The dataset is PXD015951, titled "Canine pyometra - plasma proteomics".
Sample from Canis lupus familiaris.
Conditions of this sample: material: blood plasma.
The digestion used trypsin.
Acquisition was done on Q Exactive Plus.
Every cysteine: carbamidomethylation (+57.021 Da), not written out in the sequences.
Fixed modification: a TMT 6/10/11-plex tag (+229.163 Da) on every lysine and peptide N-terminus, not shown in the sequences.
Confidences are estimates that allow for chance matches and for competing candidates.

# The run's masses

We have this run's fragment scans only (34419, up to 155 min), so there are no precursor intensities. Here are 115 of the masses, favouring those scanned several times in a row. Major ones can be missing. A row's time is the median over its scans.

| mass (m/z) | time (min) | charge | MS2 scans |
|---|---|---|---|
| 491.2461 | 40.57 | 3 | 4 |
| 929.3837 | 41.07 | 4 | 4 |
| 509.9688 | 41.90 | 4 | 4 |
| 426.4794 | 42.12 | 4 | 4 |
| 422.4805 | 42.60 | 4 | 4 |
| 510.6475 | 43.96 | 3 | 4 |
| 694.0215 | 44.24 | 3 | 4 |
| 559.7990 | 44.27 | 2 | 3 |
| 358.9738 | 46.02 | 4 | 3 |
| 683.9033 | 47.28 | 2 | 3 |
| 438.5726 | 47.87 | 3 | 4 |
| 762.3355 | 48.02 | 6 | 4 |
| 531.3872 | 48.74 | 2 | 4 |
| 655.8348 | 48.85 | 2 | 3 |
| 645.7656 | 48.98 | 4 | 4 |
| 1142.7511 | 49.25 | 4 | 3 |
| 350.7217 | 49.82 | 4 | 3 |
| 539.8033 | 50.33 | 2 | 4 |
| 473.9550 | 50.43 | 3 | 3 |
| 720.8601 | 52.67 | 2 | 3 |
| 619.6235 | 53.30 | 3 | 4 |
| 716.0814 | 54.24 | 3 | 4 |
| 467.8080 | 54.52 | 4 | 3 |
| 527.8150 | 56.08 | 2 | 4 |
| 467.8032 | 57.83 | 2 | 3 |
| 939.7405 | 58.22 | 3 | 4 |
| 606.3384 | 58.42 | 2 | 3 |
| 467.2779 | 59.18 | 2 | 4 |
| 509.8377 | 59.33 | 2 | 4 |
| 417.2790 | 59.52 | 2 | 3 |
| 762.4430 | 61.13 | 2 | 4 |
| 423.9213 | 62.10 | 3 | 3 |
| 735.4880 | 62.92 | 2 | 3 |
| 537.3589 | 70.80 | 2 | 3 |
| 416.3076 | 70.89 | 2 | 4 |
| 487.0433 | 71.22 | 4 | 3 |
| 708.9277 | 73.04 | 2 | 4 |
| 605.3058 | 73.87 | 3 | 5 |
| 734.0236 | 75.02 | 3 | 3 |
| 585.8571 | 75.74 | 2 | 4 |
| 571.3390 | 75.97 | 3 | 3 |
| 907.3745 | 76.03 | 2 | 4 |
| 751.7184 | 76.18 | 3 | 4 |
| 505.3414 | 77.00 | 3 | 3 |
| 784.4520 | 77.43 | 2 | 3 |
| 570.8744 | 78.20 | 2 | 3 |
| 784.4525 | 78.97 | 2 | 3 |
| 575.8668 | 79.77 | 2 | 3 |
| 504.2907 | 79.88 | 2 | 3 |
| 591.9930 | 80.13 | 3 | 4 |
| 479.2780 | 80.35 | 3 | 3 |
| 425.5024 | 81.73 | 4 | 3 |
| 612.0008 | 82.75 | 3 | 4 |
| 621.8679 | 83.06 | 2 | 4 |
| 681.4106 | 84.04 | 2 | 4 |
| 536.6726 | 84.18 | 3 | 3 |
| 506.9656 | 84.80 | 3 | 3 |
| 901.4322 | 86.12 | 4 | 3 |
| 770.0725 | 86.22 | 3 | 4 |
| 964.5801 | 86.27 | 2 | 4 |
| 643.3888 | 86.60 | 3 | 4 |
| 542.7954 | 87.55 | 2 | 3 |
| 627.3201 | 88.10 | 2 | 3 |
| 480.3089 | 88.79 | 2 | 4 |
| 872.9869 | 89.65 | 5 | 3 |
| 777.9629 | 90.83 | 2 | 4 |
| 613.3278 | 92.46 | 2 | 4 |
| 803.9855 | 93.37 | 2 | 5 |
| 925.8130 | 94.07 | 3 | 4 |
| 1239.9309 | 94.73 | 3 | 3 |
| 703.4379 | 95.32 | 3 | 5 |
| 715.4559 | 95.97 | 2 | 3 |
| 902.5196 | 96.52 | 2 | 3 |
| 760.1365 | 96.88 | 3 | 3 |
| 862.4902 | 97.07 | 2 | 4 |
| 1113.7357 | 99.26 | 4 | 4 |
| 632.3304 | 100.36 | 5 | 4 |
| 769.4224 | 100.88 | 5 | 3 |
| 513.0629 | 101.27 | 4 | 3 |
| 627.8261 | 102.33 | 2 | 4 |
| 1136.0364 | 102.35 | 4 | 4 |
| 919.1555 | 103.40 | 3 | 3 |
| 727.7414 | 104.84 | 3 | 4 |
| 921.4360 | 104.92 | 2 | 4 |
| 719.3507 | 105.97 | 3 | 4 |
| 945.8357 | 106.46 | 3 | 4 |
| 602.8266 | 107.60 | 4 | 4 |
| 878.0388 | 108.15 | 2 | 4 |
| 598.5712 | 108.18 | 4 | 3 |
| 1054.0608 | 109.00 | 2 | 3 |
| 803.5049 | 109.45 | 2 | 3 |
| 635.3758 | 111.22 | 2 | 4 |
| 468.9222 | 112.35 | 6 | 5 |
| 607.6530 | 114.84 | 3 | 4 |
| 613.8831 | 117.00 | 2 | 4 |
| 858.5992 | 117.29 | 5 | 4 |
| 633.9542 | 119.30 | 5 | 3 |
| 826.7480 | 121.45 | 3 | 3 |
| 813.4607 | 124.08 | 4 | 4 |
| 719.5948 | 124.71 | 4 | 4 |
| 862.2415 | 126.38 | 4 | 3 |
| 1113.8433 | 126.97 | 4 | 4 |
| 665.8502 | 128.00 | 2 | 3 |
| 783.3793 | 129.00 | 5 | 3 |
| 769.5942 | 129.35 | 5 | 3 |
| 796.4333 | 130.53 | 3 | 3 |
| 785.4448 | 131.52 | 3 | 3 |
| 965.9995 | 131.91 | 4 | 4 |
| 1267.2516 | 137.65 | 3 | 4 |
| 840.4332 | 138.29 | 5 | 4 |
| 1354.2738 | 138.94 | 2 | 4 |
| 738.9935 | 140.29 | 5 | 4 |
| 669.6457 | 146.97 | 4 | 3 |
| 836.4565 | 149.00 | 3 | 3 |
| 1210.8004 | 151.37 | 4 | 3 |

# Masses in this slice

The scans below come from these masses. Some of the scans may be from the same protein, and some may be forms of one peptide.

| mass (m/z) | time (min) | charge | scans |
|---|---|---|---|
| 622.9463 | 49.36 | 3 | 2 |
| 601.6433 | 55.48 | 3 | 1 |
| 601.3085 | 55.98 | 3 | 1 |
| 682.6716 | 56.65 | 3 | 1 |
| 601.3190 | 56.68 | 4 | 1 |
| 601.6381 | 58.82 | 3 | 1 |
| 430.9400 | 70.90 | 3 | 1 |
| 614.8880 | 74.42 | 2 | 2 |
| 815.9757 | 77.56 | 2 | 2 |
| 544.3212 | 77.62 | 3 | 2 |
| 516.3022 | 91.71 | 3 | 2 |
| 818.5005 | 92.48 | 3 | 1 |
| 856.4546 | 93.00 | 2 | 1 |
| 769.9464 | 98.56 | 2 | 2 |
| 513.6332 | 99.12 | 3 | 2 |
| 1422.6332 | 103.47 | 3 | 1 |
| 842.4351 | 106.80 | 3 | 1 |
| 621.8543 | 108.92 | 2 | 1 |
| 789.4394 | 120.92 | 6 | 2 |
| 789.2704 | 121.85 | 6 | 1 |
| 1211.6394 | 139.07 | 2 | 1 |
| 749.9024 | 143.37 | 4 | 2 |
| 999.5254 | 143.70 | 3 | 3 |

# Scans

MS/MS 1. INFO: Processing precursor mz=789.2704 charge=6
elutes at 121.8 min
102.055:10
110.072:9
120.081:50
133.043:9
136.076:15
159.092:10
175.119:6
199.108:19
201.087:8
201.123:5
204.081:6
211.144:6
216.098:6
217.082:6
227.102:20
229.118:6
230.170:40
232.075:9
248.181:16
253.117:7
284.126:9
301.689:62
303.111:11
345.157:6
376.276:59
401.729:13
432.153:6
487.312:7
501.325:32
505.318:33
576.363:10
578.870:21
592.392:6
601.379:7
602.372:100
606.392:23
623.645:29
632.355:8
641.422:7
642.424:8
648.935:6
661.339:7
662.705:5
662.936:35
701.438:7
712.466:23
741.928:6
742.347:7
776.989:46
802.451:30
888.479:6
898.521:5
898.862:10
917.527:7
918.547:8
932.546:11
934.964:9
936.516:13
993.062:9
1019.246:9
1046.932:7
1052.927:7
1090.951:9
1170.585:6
Likeliest peptide: DTVVKPLLVEPEGIEKEETFNTLLCAAETDVPEK, 90%
Interpreted peaks: imm(E) (102.06) | imm(F) (120.08) | imm(C(cam)) (133.04) | internal EP-CO (199.11) | internal AE (201.09) | internal TV (201.12) | internal CA-CO (204.08) | internal PL (211.14) | internal NT (216.10) | internal TD (217.08) | internal EP (227.10) | internal VE (229.12) | tag ion (230.17) | internal CA (232.08) | internal PEG (284.13) | y3++ (301.69) | internal CAA (303.11) | internal LCA (345.16) | y1+ (376.28) | internal CAAE (432.15) | y2-H2O+ (487.31) | b5++ (501.33) | y2+ (505.32) | y3+ (602.37) | b7++ (606.39) | b8++ (662.94) | y4+ (701.44) | b9++ (712.47) | b10++ (776.99) | b18+++ (898.52) | b18+++ isotope (898.86) | b13++ (918.55) | b21+++ (1019.25) | b22+++ (1052.93)

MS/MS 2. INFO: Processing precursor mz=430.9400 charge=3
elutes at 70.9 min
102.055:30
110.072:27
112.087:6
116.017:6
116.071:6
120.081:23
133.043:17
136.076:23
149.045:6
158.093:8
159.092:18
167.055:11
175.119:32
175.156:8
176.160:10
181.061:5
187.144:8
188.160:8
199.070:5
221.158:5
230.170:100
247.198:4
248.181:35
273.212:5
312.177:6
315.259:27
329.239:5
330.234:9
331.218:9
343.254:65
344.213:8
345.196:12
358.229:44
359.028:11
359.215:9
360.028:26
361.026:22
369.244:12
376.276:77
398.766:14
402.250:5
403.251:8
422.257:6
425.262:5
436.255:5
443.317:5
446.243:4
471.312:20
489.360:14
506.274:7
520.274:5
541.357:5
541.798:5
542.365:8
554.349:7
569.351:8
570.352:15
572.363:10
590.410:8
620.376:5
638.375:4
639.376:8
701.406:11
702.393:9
Likeliest peptide: QLTETIK, 98%
Interpreted peaks: imm(E) (102.06) | tag ion (230.17) | a1+ (330.23) | b1+ (358.23) | y1+ (376.28) | parent-NH3+++ (425.26) | a2+ (443.32) | b2+ (471.31) | y2+ (489.36) | b3-H2O+ (554.35) | b3+ (572.36) | y3+ (590.41) | b4+ (701.41)

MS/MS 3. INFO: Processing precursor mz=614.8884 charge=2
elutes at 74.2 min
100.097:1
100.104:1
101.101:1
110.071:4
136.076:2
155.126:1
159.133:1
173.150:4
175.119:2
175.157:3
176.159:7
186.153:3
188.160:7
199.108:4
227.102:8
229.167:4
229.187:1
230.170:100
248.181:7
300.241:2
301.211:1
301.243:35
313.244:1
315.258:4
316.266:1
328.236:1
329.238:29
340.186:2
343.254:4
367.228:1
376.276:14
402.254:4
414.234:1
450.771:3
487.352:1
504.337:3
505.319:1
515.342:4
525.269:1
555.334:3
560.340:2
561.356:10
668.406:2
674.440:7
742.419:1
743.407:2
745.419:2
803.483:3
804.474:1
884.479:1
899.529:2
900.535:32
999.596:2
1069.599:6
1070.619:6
Likeliest peptide: VPELGQK, 99%
Interpreted peaks: tag ion (230.17) | a1+ (301.24) | b1+ (329.24) | internal PEL (340.19) | y1+ (376.28) | y6++ (450.77) | y2+ (504.34) | internal PELGQ (525.27) | b3+ (555.33) | y3+ (561.36) | y4+ (674.44) | y5+ (803.48) | y6+ (900.54)

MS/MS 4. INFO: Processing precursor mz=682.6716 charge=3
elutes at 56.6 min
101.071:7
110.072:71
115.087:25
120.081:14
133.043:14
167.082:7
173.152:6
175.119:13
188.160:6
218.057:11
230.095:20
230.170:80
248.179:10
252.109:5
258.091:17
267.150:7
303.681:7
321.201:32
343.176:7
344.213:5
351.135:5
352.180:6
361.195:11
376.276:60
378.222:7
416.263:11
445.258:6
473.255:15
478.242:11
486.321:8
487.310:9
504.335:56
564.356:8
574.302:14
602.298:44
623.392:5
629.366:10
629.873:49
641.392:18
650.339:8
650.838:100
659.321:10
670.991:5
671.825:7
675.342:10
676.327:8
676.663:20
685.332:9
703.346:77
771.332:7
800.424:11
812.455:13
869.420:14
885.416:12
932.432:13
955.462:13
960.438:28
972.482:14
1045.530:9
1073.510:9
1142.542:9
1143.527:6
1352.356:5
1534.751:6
Likeliest peptide: NEETPCICGNHQK via the M+1 peak, 99%
Interpreted peaks: imm(Q) (101.07) | imm(H) (110.07) | imm(C(cam)) (133.04) | internal PC-CO (230.10) | tag ion (230.17) | internal NH (252.11) | internal PC (258.09) | y3++ (321.20) | b1+ (344.21) | y1+ (376.28) | y4++ (378.22) | a2+ (445.26) | b2+ (473.26) | y2-H2O+ (486.32) | y2-NH3+ (487.31) | y2+ (504.34) | a3+ (574.30) | b3+ (602.30) | y3+ (641.39) | y9++ (671.83) | parent-H2O+++ (676.33) | parent-NH3+++ (676.66) | b4-H2O+ (685.33) | b4+ (703.35) | b11++ (771.33) | y5+ (812.46) | a6+ (932.43) | y6-NH3+ (955.46) | b6+ (960.44) | y6+ (972.48) | b7+ (1073.51)

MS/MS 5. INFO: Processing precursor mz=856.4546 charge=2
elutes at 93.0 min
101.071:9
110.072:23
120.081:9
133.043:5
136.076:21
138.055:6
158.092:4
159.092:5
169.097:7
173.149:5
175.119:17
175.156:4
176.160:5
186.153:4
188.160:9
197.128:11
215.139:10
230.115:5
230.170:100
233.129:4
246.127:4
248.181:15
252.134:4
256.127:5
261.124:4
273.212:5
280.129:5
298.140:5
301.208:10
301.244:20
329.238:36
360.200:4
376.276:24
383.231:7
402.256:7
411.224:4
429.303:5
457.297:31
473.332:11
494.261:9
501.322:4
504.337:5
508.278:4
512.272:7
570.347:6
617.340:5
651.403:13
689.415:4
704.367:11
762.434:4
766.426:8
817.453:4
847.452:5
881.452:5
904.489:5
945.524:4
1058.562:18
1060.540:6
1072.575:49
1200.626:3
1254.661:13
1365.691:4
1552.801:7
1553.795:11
Likeliest peptide: ATVFNYLSHCIR via the M+2 peak, 35%
Interpreted peaks: imm(H) (110.07) | imm(F) (120.08) | imm(C(cam)) (133.04) | imm(Y) (136.08) | y1-NH3+ (158.09) | y1+ (175.12) | tag ion (230.17) | a1+ (273.21) | b1+ (301.21) | b2+ (402.26) | a3+ (473.33) | b3+ (501.32) | b5+ (762.43)

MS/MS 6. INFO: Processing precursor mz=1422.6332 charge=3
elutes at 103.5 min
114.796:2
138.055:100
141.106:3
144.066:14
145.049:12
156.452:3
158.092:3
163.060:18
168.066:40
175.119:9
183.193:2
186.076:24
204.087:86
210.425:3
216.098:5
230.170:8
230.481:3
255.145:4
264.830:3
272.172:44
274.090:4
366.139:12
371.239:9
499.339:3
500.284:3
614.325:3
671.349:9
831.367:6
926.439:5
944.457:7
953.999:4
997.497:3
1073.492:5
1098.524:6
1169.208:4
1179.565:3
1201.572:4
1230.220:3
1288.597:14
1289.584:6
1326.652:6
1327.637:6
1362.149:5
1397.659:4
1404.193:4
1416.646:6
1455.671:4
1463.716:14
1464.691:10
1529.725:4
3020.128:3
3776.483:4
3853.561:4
Likeliest peptide: MN[+1540.5285]FTATVEALQSQELCGNEVPR via the M+2 peak, 90%
Interpreted peaks: HexNAc fragment (138.06) | HexNAc fragment (144.07) | y1-NH3+ (158.09) | HexNAc-2H2O (168.07) | y1+ (175.12) | HexNAc-H2O (186.08) | HexNAc (204.09) | internal QS (216.10) | tag ion (230.17) | y2-NH3+ (255.15) | y2+ (272.17) | HexHexNAc (366.14) | y3+ (371.24) | y4+ (500.28) | y5+ (614.33) | y6+ (671.35) | y7+ (831.37) | y8-H2O+ (926.44) | y8+ (944.46) | y9+ (1073.49) | y10+ (1201.57) | y11+ (1288.60) | Y0++ (1362.15) | y12+ (1416.65) | Y1++ (1463.72) | y13+ (1529.73)

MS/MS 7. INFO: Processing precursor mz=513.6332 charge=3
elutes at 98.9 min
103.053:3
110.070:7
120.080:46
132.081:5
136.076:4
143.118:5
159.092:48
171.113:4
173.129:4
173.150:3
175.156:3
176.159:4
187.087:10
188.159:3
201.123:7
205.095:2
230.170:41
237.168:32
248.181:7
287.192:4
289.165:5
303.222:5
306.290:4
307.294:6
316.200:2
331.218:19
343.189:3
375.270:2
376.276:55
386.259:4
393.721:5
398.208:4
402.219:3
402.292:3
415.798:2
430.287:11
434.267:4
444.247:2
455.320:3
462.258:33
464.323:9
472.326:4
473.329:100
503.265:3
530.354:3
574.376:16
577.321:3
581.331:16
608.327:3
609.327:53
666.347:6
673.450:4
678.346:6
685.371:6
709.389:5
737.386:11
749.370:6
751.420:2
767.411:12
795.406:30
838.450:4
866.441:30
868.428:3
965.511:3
Likeliest peptide: TMFWAVTPK, 99%
Interpreted peaks: imm(F) (120.08) | internal AV-CO (143.12) | imm(W) (159.09) | internal AV (171.11) | internal VT-CO (173.13) | internal VT (201.12) | tag ion (230.17) | y2++ (237.17) | a1+ (303.22) | b1+ (331.22) | y1+ (376.28) | a2+ (434.27) | b2-H2O+ (444.25) | y2-H2O+ (455.32) | b2+ (462.26) | y2+ (473.33) | y3+ (574.38) | a3+ (581.33) | b3+ (609.33) | y4+ (673.45) | a4+ (767.41) | b4+ (795.41) | a5+ (838.45) | b5+ (866.44) | b6+ (965.51)

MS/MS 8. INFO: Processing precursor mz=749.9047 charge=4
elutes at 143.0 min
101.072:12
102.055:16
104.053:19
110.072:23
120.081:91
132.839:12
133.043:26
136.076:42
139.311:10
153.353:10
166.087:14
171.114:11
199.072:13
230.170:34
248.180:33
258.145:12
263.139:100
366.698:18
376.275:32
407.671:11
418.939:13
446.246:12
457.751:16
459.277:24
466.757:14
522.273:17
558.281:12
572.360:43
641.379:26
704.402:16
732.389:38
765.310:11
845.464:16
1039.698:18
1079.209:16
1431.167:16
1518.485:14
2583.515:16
Likeliest peptide: ASALCLSEMTGLGLSPTISLQVFQPF, 60%
Interpreted peaks: imm(Q) (101.07) | imm(E) (102.06) | imm(M) (104.05) | imm(F) (120.08) | imm(C(cam)) (133.04) | y1+ (166.09) | tag ion (230.17) | internal GLS (258.15) | y2+ (263.14) | b3+ (459.28) | b4+ (572.36) | b5+ (732.39) | b6+ (845.46)

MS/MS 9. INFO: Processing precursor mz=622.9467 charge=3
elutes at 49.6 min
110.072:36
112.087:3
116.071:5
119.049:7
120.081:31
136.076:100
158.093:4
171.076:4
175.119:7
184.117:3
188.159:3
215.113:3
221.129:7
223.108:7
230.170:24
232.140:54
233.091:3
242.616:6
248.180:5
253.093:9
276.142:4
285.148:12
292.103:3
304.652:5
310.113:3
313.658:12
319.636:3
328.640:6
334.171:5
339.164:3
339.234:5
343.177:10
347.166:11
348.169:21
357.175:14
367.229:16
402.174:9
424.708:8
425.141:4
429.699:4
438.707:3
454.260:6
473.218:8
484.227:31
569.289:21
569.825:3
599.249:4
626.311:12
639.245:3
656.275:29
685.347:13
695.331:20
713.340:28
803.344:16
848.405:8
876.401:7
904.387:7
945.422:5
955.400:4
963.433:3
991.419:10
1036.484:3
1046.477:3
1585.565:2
Likeliest peptide: HSDGSYSTFGDHDGR, 99%
Interpreted peaks: imm(H) (110.07) | imm(R-NH3) (112.09) | imm(F) (120.08) | imm(Y) (136.08) | y1-NH3+ (158.09) | y1+ (175.12) | b1++ (184.12) | y2-NH3+ (215.11) | tag ion (230.17) | y2+ (232.14) | y4++ (242.62) | internal DH (253.09) | b3-H2O++ (276.14) | b3++ (285.15) | b4-H2O++ (304.65) | internal GDH (310.11) | b4++ (313.66) | y6-H2O++ (319.64) | y6++ (328.64) | a1+ (339.23) | y3+ (347.17) | b5-H2O++ (348.17) | b5++ (357.18) | b1+ (367.23) | y7++ (402.17) | internal GDHD (425.14) | b6-H2O++ (429.70) | b6++ (438.71) | b2+ (454.26) | b7-H2O++ (473.22) | y4+ (484.23) | b3+ (569.29) | y5+ (599.25) | b4+ (626.31) | y6-NH3+ (639.25) | y6+ (656.28) | a5+ (685.35) | b5-H2O+ (695.33) | b5+ (713.34) | y7+ (803.34) | a6+ (848.41) | b6+ (876.40) | y8+ (904.39) | b7-H2O+ (945.42) | b7+ (963.43) | y9+ (991.42) | b8-H2O+ (1046.48)

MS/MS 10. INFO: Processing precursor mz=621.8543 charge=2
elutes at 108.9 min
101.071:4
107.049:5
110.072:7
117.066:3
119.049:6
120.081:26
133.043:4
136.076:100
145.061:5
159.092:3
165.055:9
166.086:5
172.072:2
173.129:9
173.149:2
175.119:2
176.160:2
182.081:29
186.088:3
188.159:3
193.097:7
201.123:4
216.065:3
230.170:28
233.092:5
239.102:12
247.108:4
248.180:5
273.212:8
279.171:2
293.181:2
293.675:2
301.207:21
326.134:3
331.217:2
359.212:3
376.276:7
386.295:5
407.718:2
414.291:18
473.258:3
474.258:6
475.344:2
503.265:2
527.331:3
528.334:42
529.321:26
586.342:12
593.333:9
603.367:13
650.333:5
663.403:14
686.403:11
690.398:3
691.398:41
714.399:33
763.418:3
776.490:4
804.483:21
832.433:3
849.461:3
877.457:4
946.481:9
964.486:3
Likeliest peptide: AINYLISGY, 99%
Interpreted peaks: internal SG-CO (117.07) | imm(Y) (136.08) | internal SG (145.06) | internal IS-CO (173.13) | y1+ (182.08) | internal IS (201.12) | tag ion (230.17) | y2+ (239.10) | a1+ (273.21) | b1+ (301.21) | y3+ (326.13) | a2+ (386.30) | b2+ (414.29) | b3+ (528.33) | a4+ (663.40) | b4+ (691.40) | a5+ (776.49) | b5+ (804.48)

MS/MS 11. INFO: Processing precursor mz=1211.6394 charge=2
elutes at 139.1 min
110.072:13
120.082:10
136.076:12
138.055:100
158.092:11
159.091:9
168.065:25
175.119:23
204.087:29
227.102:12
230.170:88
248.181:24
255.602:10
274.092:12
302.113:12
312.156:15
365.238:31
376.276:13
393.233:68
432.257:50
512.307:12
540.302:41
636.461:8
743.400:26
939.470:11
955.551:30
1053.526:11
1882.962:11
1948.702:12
Likeliest peptide: YFPETWIWDLVPVDLSGR, 90%
Interpreted peaks: imm(F) (120.08) | imm(Y) (136.08) | y1-NH3+ (158.09) | imm(W) (159.09) | y1+ (175.12) | internal PE (227.10) | tag ion (230.17) | internal WD (302.11) | internal PVD (312.16) | a1+ (365.24) | b1+ (393.23) | y4+ (432.26) | a2+ (512.31) | b2+ (540.30) | y7+ (743.40) | y9+ (955.55) | b6+ (1053.53) | y16+ (1882.96)

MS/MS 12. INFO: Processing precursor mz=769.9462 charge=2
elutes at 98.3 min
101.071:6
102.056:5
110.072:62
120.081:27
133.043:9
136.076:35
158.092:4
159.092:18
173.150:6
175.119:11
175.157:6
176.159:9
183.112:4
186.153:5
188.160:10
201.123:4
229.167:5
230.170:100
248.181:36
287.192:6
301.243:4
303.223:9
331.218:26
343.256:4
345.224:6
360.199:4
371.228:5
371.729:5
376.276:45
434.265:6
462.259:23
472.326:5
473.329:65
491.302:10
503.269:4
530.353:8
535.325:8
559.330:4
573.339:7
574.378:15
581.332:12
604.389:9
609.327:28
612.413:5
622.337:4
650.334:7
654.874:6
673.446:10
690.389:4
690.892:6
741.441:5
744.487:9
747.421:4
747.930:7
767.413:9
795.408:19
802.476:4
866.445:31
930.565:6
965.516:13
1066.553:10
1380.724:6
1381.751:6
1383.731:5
The same neutral mass as scan 7, at another charge. Shared peaks include scan 7's b3+, b4+, b5+, b6+, y1+, y2+, y3+ and y4+.
Likeliest peptide: TMFWAVTPK, 99%
Interpreted peaks: imm(F) (120.08) | imm(W) (159.09) | internal VT-H2O (183.11) | internal VT (201.12) | tag ion (230.17) | a1+ (303.22) | b1+ (331.22) | y1+ (376.28) | a2+ (434.27) | b2+ (462.26) | y2+ (473.33) | y3+ (574.38) | a3+ (581.33) | b3+ (609.33) | y4+ (673.45) | y5+ (744.49) | a4+ (767.41) | b4+ (795.41) | b5+ (866.45) | y6+ (930.57) | b6+ (965.52) | b7+ (1066.55)

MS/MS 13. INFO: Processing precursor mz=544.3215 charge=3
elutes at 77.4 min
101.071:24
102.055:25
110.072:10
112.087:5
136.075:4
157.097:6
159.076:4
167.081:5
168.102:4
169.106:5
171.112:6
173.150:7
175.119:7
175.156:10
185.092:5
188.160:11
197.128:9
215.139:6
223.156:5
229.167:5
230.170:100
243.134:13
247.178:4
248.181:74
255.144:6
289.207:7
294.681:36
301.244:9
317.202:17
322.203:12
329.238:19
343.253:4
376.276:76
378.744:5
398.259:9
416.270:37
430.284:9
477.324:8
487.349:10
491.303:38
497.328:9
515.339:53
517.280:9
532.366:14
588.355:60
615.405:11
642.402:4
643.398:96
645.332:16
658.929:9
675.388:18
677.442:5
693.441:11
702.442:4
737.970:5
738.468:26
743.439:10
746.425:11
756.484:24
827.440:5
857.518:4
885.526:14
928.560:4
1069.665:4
Likeliest peptide: VSVQLEASPDK, 99%
Interpreted peaks: imm(Q) (101.07) | imm(E) (102.06) | internal SP-CO (157.10) | internal AS (159.08) | internal SP-H2O (167.08) | internal SP (185.09) | internal LE-CO (215.14) | tag ion (230.17) | internal LE (243.13) | y3++ (294.68) | a1+ (301.24) | b1+ (329.24) | y1+ (376.28) | b2-H2O+ (398.26) | b2+ (416.27) | a3+ (487.35) | y2+ (491.30) | b3-H2O+ (497.33) | b3+ (515.34) | y3+ (588.36) | a4+ (615.41) | b4+ (643.40) | y4+ (675.39) | b5-H2O+ (738.47) | y5+ (746.43) | b5+ (756.48) | b6+ (885.53)

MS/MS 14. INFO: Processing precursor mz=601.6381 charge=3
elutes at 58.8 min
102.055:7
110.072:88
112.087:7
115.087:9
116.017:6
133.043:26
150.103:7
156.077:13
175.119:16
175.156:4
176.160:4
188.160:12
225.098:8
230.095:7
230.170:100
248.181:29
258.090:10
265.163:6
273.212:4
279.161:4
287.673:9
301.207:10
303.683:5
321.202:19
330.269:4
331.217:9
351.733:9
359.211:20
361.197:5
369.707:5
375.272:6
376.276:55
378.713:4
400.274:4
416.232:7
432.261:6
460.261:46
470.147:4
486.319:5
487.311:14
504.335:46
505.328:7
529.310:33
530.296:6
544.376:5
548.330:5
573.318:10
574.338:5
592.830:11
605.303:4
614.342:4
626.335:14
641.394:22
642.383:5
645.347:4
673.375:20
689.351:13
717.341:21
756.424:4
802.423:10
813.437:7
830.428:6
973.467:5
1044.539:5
Likeliest peptide: ETPCICGN[+0.9840]HQK, 99%
Interpreted peaks: imm(E) (102.06) | imm(H) (110.07) | imm(C(cam)) (133.04) | internal PC-CO (230.10) | tag ion (230.17) | internal PC (258.09) | y3++ (321.20) | a1+ (331.22) | b1+ (359.21) | y1+ (376.28) | y4++ (378.71) | a2+ (432.26) | b2+ (460.26) | internal CGN[+0.9840]H (470.15) | y2-NH3+ (487.31) | y2+ (504.34) | a3+ (529.31) | y3+ (641.39) | a4+ (689.35) | b4+ (717.34) | y4+ (756.42) | y5+ (813.44) | b5+ (830.43) | y6+ (973.47)

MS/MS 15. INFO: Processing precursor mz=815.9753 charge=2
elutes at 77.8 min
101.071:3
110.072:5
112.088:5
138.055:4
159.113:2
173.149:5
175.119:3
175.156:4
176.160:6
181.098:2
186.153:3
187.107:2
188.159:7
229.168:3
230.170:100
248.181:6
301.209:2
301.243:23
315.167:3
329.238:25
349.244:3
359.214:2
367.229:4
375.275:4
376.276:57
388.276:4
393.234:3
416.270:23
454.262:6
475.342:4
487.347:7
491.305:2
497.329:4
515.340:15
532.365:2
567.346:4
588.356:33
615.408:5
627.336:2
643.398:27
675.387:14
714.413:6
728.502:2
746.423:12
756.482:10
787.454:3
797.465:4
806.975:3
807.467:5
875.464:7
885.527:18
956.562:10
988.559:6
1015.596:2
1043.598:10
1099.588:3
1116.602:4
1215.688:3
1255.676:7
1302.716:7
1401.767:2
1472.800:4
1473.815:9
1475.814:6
The same neutral mass as scan 13, in a different charge state and at about the same time. The peaks in common include scan 13's b4+, b5+, b6+, y1+, y2+, y3+, y4+ and y5+.
Likeliest peptide: VSVQLEASPDK, 99%
Interpreted peaks: imm(Q) (101.07) | internal SV-CO (159.11) | internal SV (187.11) | tag ion (230.17) | a1+ (301.24) | internal SVQ (315.17) | b1+ (329.24) | y1+ (376.28) | a2+ (388.28) | b2+ (416.27) | a3+ (487.35) | y2+ (491.31) | b3-H2O+ (497.33) | b3+ (515.34) | y3+ (588.36) | a4+ (615.41) | b4+ (643.40) | y4+ (675.39) | y5+ (746.42) | b5+ (756.48) | parent-H2O++ (806.98) | parent-NH3++ (807.47) | y6+ (875.46) | b6+ (885.53) | b7+ (956.56) | y7+ (988.56) | a8+ (1015.60) | b8+ (1043.60) | y8-NH3+ (1099.59) | y8+ (1116.60) | y9+ (1215.69) | b10+ (1255.68) | y10+ (1302.72)

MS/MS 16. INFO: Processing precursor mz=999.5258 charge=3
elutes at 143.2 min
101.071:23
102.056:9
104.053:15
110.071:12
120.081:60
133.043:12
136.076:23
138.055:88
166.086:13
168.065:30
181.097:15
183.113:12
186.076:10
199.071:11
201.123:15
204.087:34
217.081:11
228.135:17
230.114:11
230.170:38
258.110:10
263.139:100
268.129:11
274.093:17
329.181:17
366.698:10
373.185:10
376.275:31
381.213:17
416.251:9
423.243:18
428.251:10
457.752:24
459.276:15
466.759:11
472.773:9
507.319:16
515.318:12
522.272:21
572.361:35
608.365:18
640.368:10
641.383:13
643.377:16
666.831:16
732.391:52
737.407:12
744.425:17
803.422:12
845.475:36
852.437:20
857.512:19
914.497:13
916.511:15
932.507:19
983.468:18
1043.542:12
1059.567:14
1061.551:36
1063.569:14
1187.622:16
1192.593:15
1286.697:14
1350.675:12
Likeliest peptide: ASALCLSEMTGLGLSPTISLQVFQPF, 90%
Interpreted peaks: imm(Q) (101.07) | imm(E) (102.06) | imm(M) (104.05) | imm(F) (120.08) | imm(C(cam)) (133.04) | y1+ (166.09) | internal GLG (228.14) | tag ion (230.17) | y2+ (263.14) | internal SLQ (329.18) | y3-H2O+ (373.19) | internal SLQV (428.25) | b3+ (459.28) | b4+ (572.36) | internal PTISLQ (640.37) | b5+ (732.39) | b6+ (845.48) | b7-H2O+ (914.50) | b7+ (932.51) | b8-H2O+ (1043.54) | b8+ (1061.55) | b9+ (1192.59)

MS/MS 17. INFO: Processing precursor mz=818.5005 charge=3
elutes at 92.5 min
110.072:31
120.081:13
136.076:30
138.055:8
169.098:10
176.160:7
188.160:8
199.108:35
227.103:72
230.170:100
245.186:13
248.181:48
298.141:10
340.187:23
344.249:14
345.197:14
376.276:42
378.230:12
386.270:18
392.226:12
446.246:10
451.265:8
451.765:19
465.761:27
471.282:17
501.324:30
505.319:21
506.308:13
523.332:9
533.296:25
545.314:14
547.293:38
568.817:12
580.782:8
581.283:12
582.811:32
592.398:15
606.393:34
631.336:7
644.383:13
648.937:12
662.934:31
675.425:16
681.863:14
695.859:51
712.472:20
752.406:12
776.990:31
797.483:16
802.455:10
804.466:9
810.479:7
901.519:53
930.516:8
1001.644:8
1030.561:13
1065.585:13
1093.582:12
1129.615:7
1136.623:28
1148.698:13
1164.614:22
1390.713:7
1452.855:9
Compared with scan 1, the neutral mass is about 2277.10 Da lighter. Recurring here: scan 1's b5++, b7++, b8++, b9++, b10++, y1+ and y2+.
Likeliest peptide: DTVVKPLLVEPEGIEK, 99%
Interpreted peaks: tag ion (230.17) | b1+ (345.20) | y1+ (376.28) | b2+ (446.25) | y6++ (451.27) | b5++ (501.32) | y2+ (505.32) | b3+ (545.31) | b7++ (606.39) | b4+ (644.38) | b8++ (662.93) | y4+ (675.43) | b9++ (712.47) | b10++ (776.99) | y5+ (804.47) | y6+ (901.52) | b5+ (1001.64) | y7+ (1030.56) | y11+ (1452.86)

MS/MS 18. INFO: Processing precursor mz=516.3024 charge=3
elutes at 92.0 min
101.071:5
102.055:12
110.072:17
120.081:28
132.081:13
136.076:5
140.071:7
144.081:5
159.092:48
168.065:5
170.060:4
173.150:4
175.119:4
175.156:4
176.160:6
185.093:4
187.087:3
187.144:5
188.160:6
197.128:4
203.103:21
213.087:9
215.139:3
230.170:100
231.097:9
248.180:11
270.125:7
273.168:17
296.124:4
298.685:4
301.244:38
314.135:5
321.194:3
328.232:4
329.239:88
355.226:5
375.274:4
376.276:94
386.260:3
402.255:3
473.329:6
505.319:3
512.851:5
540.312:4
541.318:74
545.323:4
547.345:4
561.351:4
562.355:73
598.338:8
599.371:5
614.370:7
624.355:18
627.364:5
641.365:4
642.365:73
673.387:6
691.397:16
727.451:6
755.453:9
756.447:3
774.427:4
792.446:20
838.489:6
Likeliest peptide: VPDTITEWK, 99%
Interpreted peaks: imm(E) (102.06) | imm(W) (159.09) | internal PD-CO (185.09) | internal TI-CO (187.14) | internal TI-H2O (197.13) | internal TE-CO (203.10) | internal PD (213.09) | internal TI (215.14) | tag ion (230.17) | internal TE (231.10) | y2-NH3++ (273.17) | internal PDT-H2O (296.12) | a1+ (301.24) | internal PDT (314.14) | b1+ (329.24) | y1+ (376.28) | b3+ (541.32) | y2-NH3+ (545.32) | y2+ (562.36) | a4+ (614.37) | b4-H2O+ (624.36) | b4+ (642.37) | y3-H2O+ (673.39) | y3+ (691.40) | a5+ (727.45) | b5+ (755.45) | y4-H2O+ (774.43) | y4+ (792.45) | b6-H2O+ (838.49)

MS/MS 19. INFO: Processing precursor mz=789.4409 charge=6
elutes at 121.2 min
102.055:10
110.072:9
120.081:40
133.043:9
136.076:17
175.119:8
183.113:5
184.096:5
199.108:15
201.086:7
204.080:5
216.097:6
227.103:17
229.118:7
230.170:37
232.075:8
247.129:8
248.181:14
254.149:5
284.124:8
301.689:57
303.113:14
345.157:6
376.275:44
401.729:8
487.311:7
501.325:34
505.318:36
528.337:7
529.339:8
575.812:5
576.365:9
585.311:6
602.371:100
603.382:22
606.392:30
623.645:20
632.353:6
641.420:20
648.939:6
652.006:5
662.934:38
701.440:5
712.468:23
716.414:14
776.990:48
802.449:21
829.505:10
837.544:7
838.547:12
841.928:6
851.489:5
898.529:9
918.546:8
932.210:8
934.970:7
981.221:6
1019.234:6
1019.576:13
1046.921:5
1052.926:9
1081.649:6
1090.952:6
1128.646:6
Likeliest peptide: DTVVKPLLVEPEGIEKEETFNTLLCAAETDVPEK via the M+1 peak, 85%
Interpreted peaks: imm(E) (102.06) | imm(F) (120.08) | imm(C(cam)) (133.04) | internal EP-CO (199.11) | internal AE (201.09) | internal CA-CO (204.08) | internal NT (216.10) | internal EP (227.10) | internal VE (229.12) | tag ion (230.17) | internal CA (232.08) | internal PEG (284.12) | y3++ (301.69) | internal CAA (303.11) | internal LCA (345.16) | y1+ (376.28) | y2-H2O+ (487.31) | b5++ (501.33) | y2+ (505.32) | y3+ (602.37) | b7++ (606.39) | b8++ (662.93) | y4+ (701.44) | b9++ (712.47) | b10++ (776.99) | b18+++ (898.53) | b13++ (918.55) | b19+++ (932.21) | b20+++ (981.22) | b22+++ (1052.93)

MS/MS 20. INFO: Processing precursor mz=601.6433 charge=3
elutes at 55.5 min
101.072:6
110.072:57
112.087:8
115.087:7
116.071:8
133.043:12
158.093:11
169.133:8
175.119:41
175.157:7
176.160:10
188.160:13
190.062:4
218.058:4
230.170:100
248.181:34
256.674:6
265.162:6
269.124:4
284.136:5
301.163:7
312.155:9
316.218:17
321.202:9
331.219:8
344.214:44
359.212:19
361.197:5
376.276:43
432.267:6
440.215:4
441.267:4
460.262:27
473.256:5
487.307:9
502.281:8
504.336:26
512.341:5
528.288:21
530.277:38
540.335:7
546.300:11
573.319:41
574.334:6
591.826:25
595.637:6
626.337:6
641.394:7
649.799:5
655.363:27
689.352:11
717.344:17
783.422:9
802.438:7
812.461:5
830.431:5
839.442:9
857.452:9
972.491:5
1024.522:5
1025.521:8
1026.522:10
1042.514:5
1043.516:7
Likeliest peptide: ETPCICGNHQK via the M+1 peak, 99%
Interpreted peaks: imm(Q) (101.07) | imm(H) (110.07) | imm(C(cam)) (133.04) | tag ion (230.17) | y3++ (321.20) | a1+ (331.22) | b1+ (359.21) | y1+ (376.28) | a2+ (432.27) | b2+ (460.26) | y2-NH3+ (487.31) | y2+ (504.34) | parent-NH3+++ (595.64) | y3+ (641.39) | b9++ (649.80) | a4+ (689.35) | b4+ (717.34) | a5+ (802.44) | y5+ (812.46) | b5+ (830.43) | y6+ (972.49)

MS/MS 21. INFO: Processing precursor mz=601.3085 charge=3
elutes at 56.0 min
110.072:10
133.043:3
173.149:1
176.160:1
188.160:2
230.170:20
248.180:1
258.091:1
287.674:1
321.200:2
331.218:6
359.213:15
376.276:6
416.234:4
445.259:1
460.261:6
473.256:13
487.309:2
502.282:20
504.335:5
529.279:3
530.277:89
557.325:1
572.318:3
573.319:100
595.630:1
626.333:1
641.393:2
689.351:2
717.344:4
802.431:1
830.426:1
Relative to scan 14, the neutral mass is about 0.99 Da lighter. Recurring here: scan 14's b1+, b2+, b4+, b5+, y1+, y2+, y3+ and y3++.
Likeliest peptide: ETPCICGNHQK, 99%
Interpreted peaks: imm(H) (110.07) | imm(C(cam)) (133.04) | tag ion (230.17) | y3++ (321.20) | a1+ (331.22) | b1+ (359.21) | y1+ (376.28) | b2+ (460.26) | y2-NH3+ (487.31) | y2+ (504.34) | parent-NH3+++ (595.63) | y3+ (641.39) | a4+ (689.35) | b4+ (717.34) | a5+ (802.43) | b5+ (830.43)

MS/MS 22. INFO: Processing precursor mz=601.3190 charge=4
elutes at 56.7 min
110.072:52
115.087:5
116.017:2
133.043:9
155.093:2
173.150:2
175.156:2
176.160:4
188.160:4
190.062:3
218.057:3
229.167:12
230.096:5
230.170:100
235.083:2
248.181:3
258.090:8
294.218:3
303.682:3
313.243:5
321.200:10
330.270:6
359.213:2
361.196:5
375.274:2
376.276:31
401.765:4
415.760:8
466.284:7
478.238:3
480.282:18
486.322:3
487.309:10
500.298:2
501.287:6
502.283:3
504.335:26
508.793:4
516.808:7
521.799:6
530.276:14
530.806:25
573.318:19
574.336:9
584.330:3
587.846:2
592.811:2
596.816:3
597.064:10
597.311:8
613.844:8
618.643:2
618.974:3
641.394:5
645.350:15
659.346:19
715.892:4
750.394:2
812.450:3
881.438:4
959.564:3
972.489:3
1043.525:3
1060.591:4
Relative to scan 21, the neutral mass is about 600.34 Da heavier. The peaks in common include scan 21's y1+, y2+, y3+ and y3++. Shifted by that mass: scan 21's b1+ to 959.56 (b4+ here).
Likeliest peptide: KNEETPCICGNHQK, 99%
Interpreted peaks: imm(H) (110.07) | imm(C(cam)) (133.04) | internal PC-CO (230.10) | tag ion (230.17) | internal PC (258.09) | b1++ (294.22) | y3++ (321.20) | y1+ (376.28) | b3++ (415.76) | y6-NH3++ (478.24) | b4++ (480.28) | y2-H2O+ (486.32) | y2-NH3+ (487.31) | y2+ (504.34) | b5-H2O++ (521.80) | b5++ (530.81) | parent-H2O++++ (596.82) | parent-NH3++++ (597.06) | parent-NH3++++ isotope (597.31) | y3+ (641.39) | b7++ (659.35) | b8++ (715.89) | y5+ (812.45) | b11++ (881.44) | b4+ (959.56) | y6+ (972.49)

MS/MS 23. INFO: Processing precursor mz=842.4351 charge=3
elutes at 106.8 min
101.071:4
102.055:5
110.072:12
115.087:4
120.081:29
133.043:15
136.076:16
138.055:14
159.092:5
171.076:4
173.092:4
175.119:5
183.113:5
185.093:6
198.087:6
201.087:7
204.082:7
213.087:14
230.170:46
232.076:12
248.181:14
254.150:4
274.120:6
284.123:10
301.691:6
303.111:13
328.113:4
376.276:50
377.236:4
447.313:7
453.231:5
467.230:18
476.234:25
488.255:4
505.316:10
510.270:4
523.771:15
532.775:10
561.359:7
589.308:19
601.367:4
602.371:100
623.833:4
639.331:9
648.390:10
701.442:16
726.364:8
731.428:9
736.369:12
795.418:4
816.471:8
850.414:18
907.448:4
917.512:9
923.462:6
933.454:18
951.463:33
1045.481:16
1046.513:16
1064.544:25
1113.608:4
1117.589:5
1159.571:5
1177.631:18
Relative to scan 1, the neutral mass is about 2205.30 Da lighter. Shared peaks include that scan's y1+, y2+, y3+, y3++ and y4+.
Likeliest peptide: EETFNTLLCAAETDVPEK, 99%
Interpreted peaks: imm(E) (102.06) | imm(F) (120.08) | imm(C(cam)) (133.04) | internal AE-CO (173.09) | internal AE (201.09) | internal CA-CO (204.08) | tag ion (230.17) | internal CA (232.08) | internal LC (274.12) | y3++ (301.69) | internal CAA (303.11) | y1+ (376.28) | b2+ (488.26) | y2+ (505.32) | b3+ (589.31) | y3+ (602.37) | y4+ (701.44) | b4+ (736.37) | y5+ (816.47) | b5+ (850.41) | y6+ (917.51) | a6+ (923.46) | b6-H2O+ (933.45) | b6+ (951.46) | b7+ (1064.54) | y8+ (1117.59) | b8+ (1177.63)

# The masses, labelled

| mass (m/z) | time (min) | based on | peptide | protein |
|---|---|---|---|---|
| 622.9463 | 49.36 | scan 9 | HSDGSYSTFGDHDGR | Pregnancy zone protein-like (A0A8C0NZB9) |
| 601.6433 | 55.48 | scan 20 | ETPCICGNHQK via the M+1 peak | Pregnancy zone protein-like (A0A8C0NZB9) |
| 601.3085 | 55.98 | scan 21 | ETPCICGNHQK | Pregnancy zone protein-like (A0A8C0NZB9) |
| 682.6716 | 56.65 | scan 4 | NEETPCICGNHQK via the M+1 peak | Pregnancy zone protein-like (A0A8C0NZB9) |
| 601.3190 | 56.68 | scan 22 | KNEETPCICGNHQK | Pregnancy zone protein-like (A0A8C0NZB9) |
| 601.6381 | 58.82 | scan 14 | ETPCICGN[+0.9840]HQK | Pregnancy zone protein-like (A0A8C0NZB9) |
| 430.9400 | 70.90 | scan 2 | QLTETIK | Pregnancy zone protein-like (A0A8C0NZB9) |
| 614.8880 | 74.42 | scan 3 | VPELGQK | Pregnancy zone protein-like (A0A8C0NZB9) |
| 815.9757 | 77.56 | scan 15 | VSVQLEASPDK | Pregnancy zone protein-like (A0A8C0NZB9) |
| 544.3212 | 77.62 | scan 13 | VSVQLEASPDK | Pregnancy zone protein-like (A0A8C0NZB9) |
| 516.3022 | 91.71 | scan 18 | VPDTITEWK | Pregnancy zone protein-like (A0A8C0NZB9) |
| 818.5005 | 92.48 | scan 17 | DTVVKPLLVEPEGIEK | Pregnancy zone protein-like (A0A8C0NZB9) |
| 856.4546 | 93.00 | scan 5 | ATVFNYLSHCIR via the M+2 peak (only a guess) | Pregnancy zone protein-like (A0A8C0NZB9), if the peptide is right |
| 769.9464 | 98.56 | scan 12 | TMFWAVTPK | Pregnancy zone protein-like (A0A8C0NZB9) |
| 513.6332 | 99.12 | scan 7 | TMFWAVTPK | Pregnancy zone protein-like (A0A8C0NZB9) |
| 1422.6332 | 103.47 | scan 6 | MN[+1540.5285]FTATVEALQSQELCGNEVPR via the M+2 peak | Pregnancy zone protein-like (A0A8C0NZB9) |
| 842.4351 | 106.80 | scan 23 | EETFNTLLCAAETDVPEK | Pregnancy zone protein-like (A0A8C0NZB9) |
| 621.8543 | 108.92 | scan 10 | AINYLISGY | Pregnancy zone protein-like (A0A8C0NZB9) |
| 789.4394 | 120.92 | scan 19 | DTVVKPLLVEPEGIEKEETFNTLLCAAETDVPEK via the M+1 peak | Pregnancy zone protein-like (A0A8C0NZB9) |
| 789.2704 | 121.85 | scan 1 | DTVVKPLLVEPEGIEKEETFNTLLCAAETDVPEK | Pregnancy zone protein-like (A0A8C0NZB9) |
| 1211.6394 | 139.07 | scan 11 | YFPETWIWDLVPVDLSGR | Pregnancy zone protein-like (A0A8C0NZB9) |
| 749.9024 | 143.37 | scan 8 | ASALCLSEMTGLGLSPTISLQVFQPF (uncertain) | Pregnancy zone protein-like (A0A8C0NZB9), if the peptide is right |
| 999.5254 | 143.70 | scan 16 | ASALCLSEMTGLGLSPTISLQVFQPF | Pregnancy zone protein-like (A0A8C0NZB9) |

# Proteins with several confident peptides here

- Scans 1, 2, 3, 4, 6, 7, 9, 10, 11, 12, 13, 14, 15, 16, 17, 18, 19, 20, 21, 22 and 23: 16 peptides of Pregnancy zone protein-like (LOC611458, A0A8C0NZB9). These scans cover residues 737-754, 761-795, 827-837, 844-866, 871-933, 998-1004, 1007-1015 and 1023-1037 of its 1478 residues. Scans 5 and 8 may belong here too.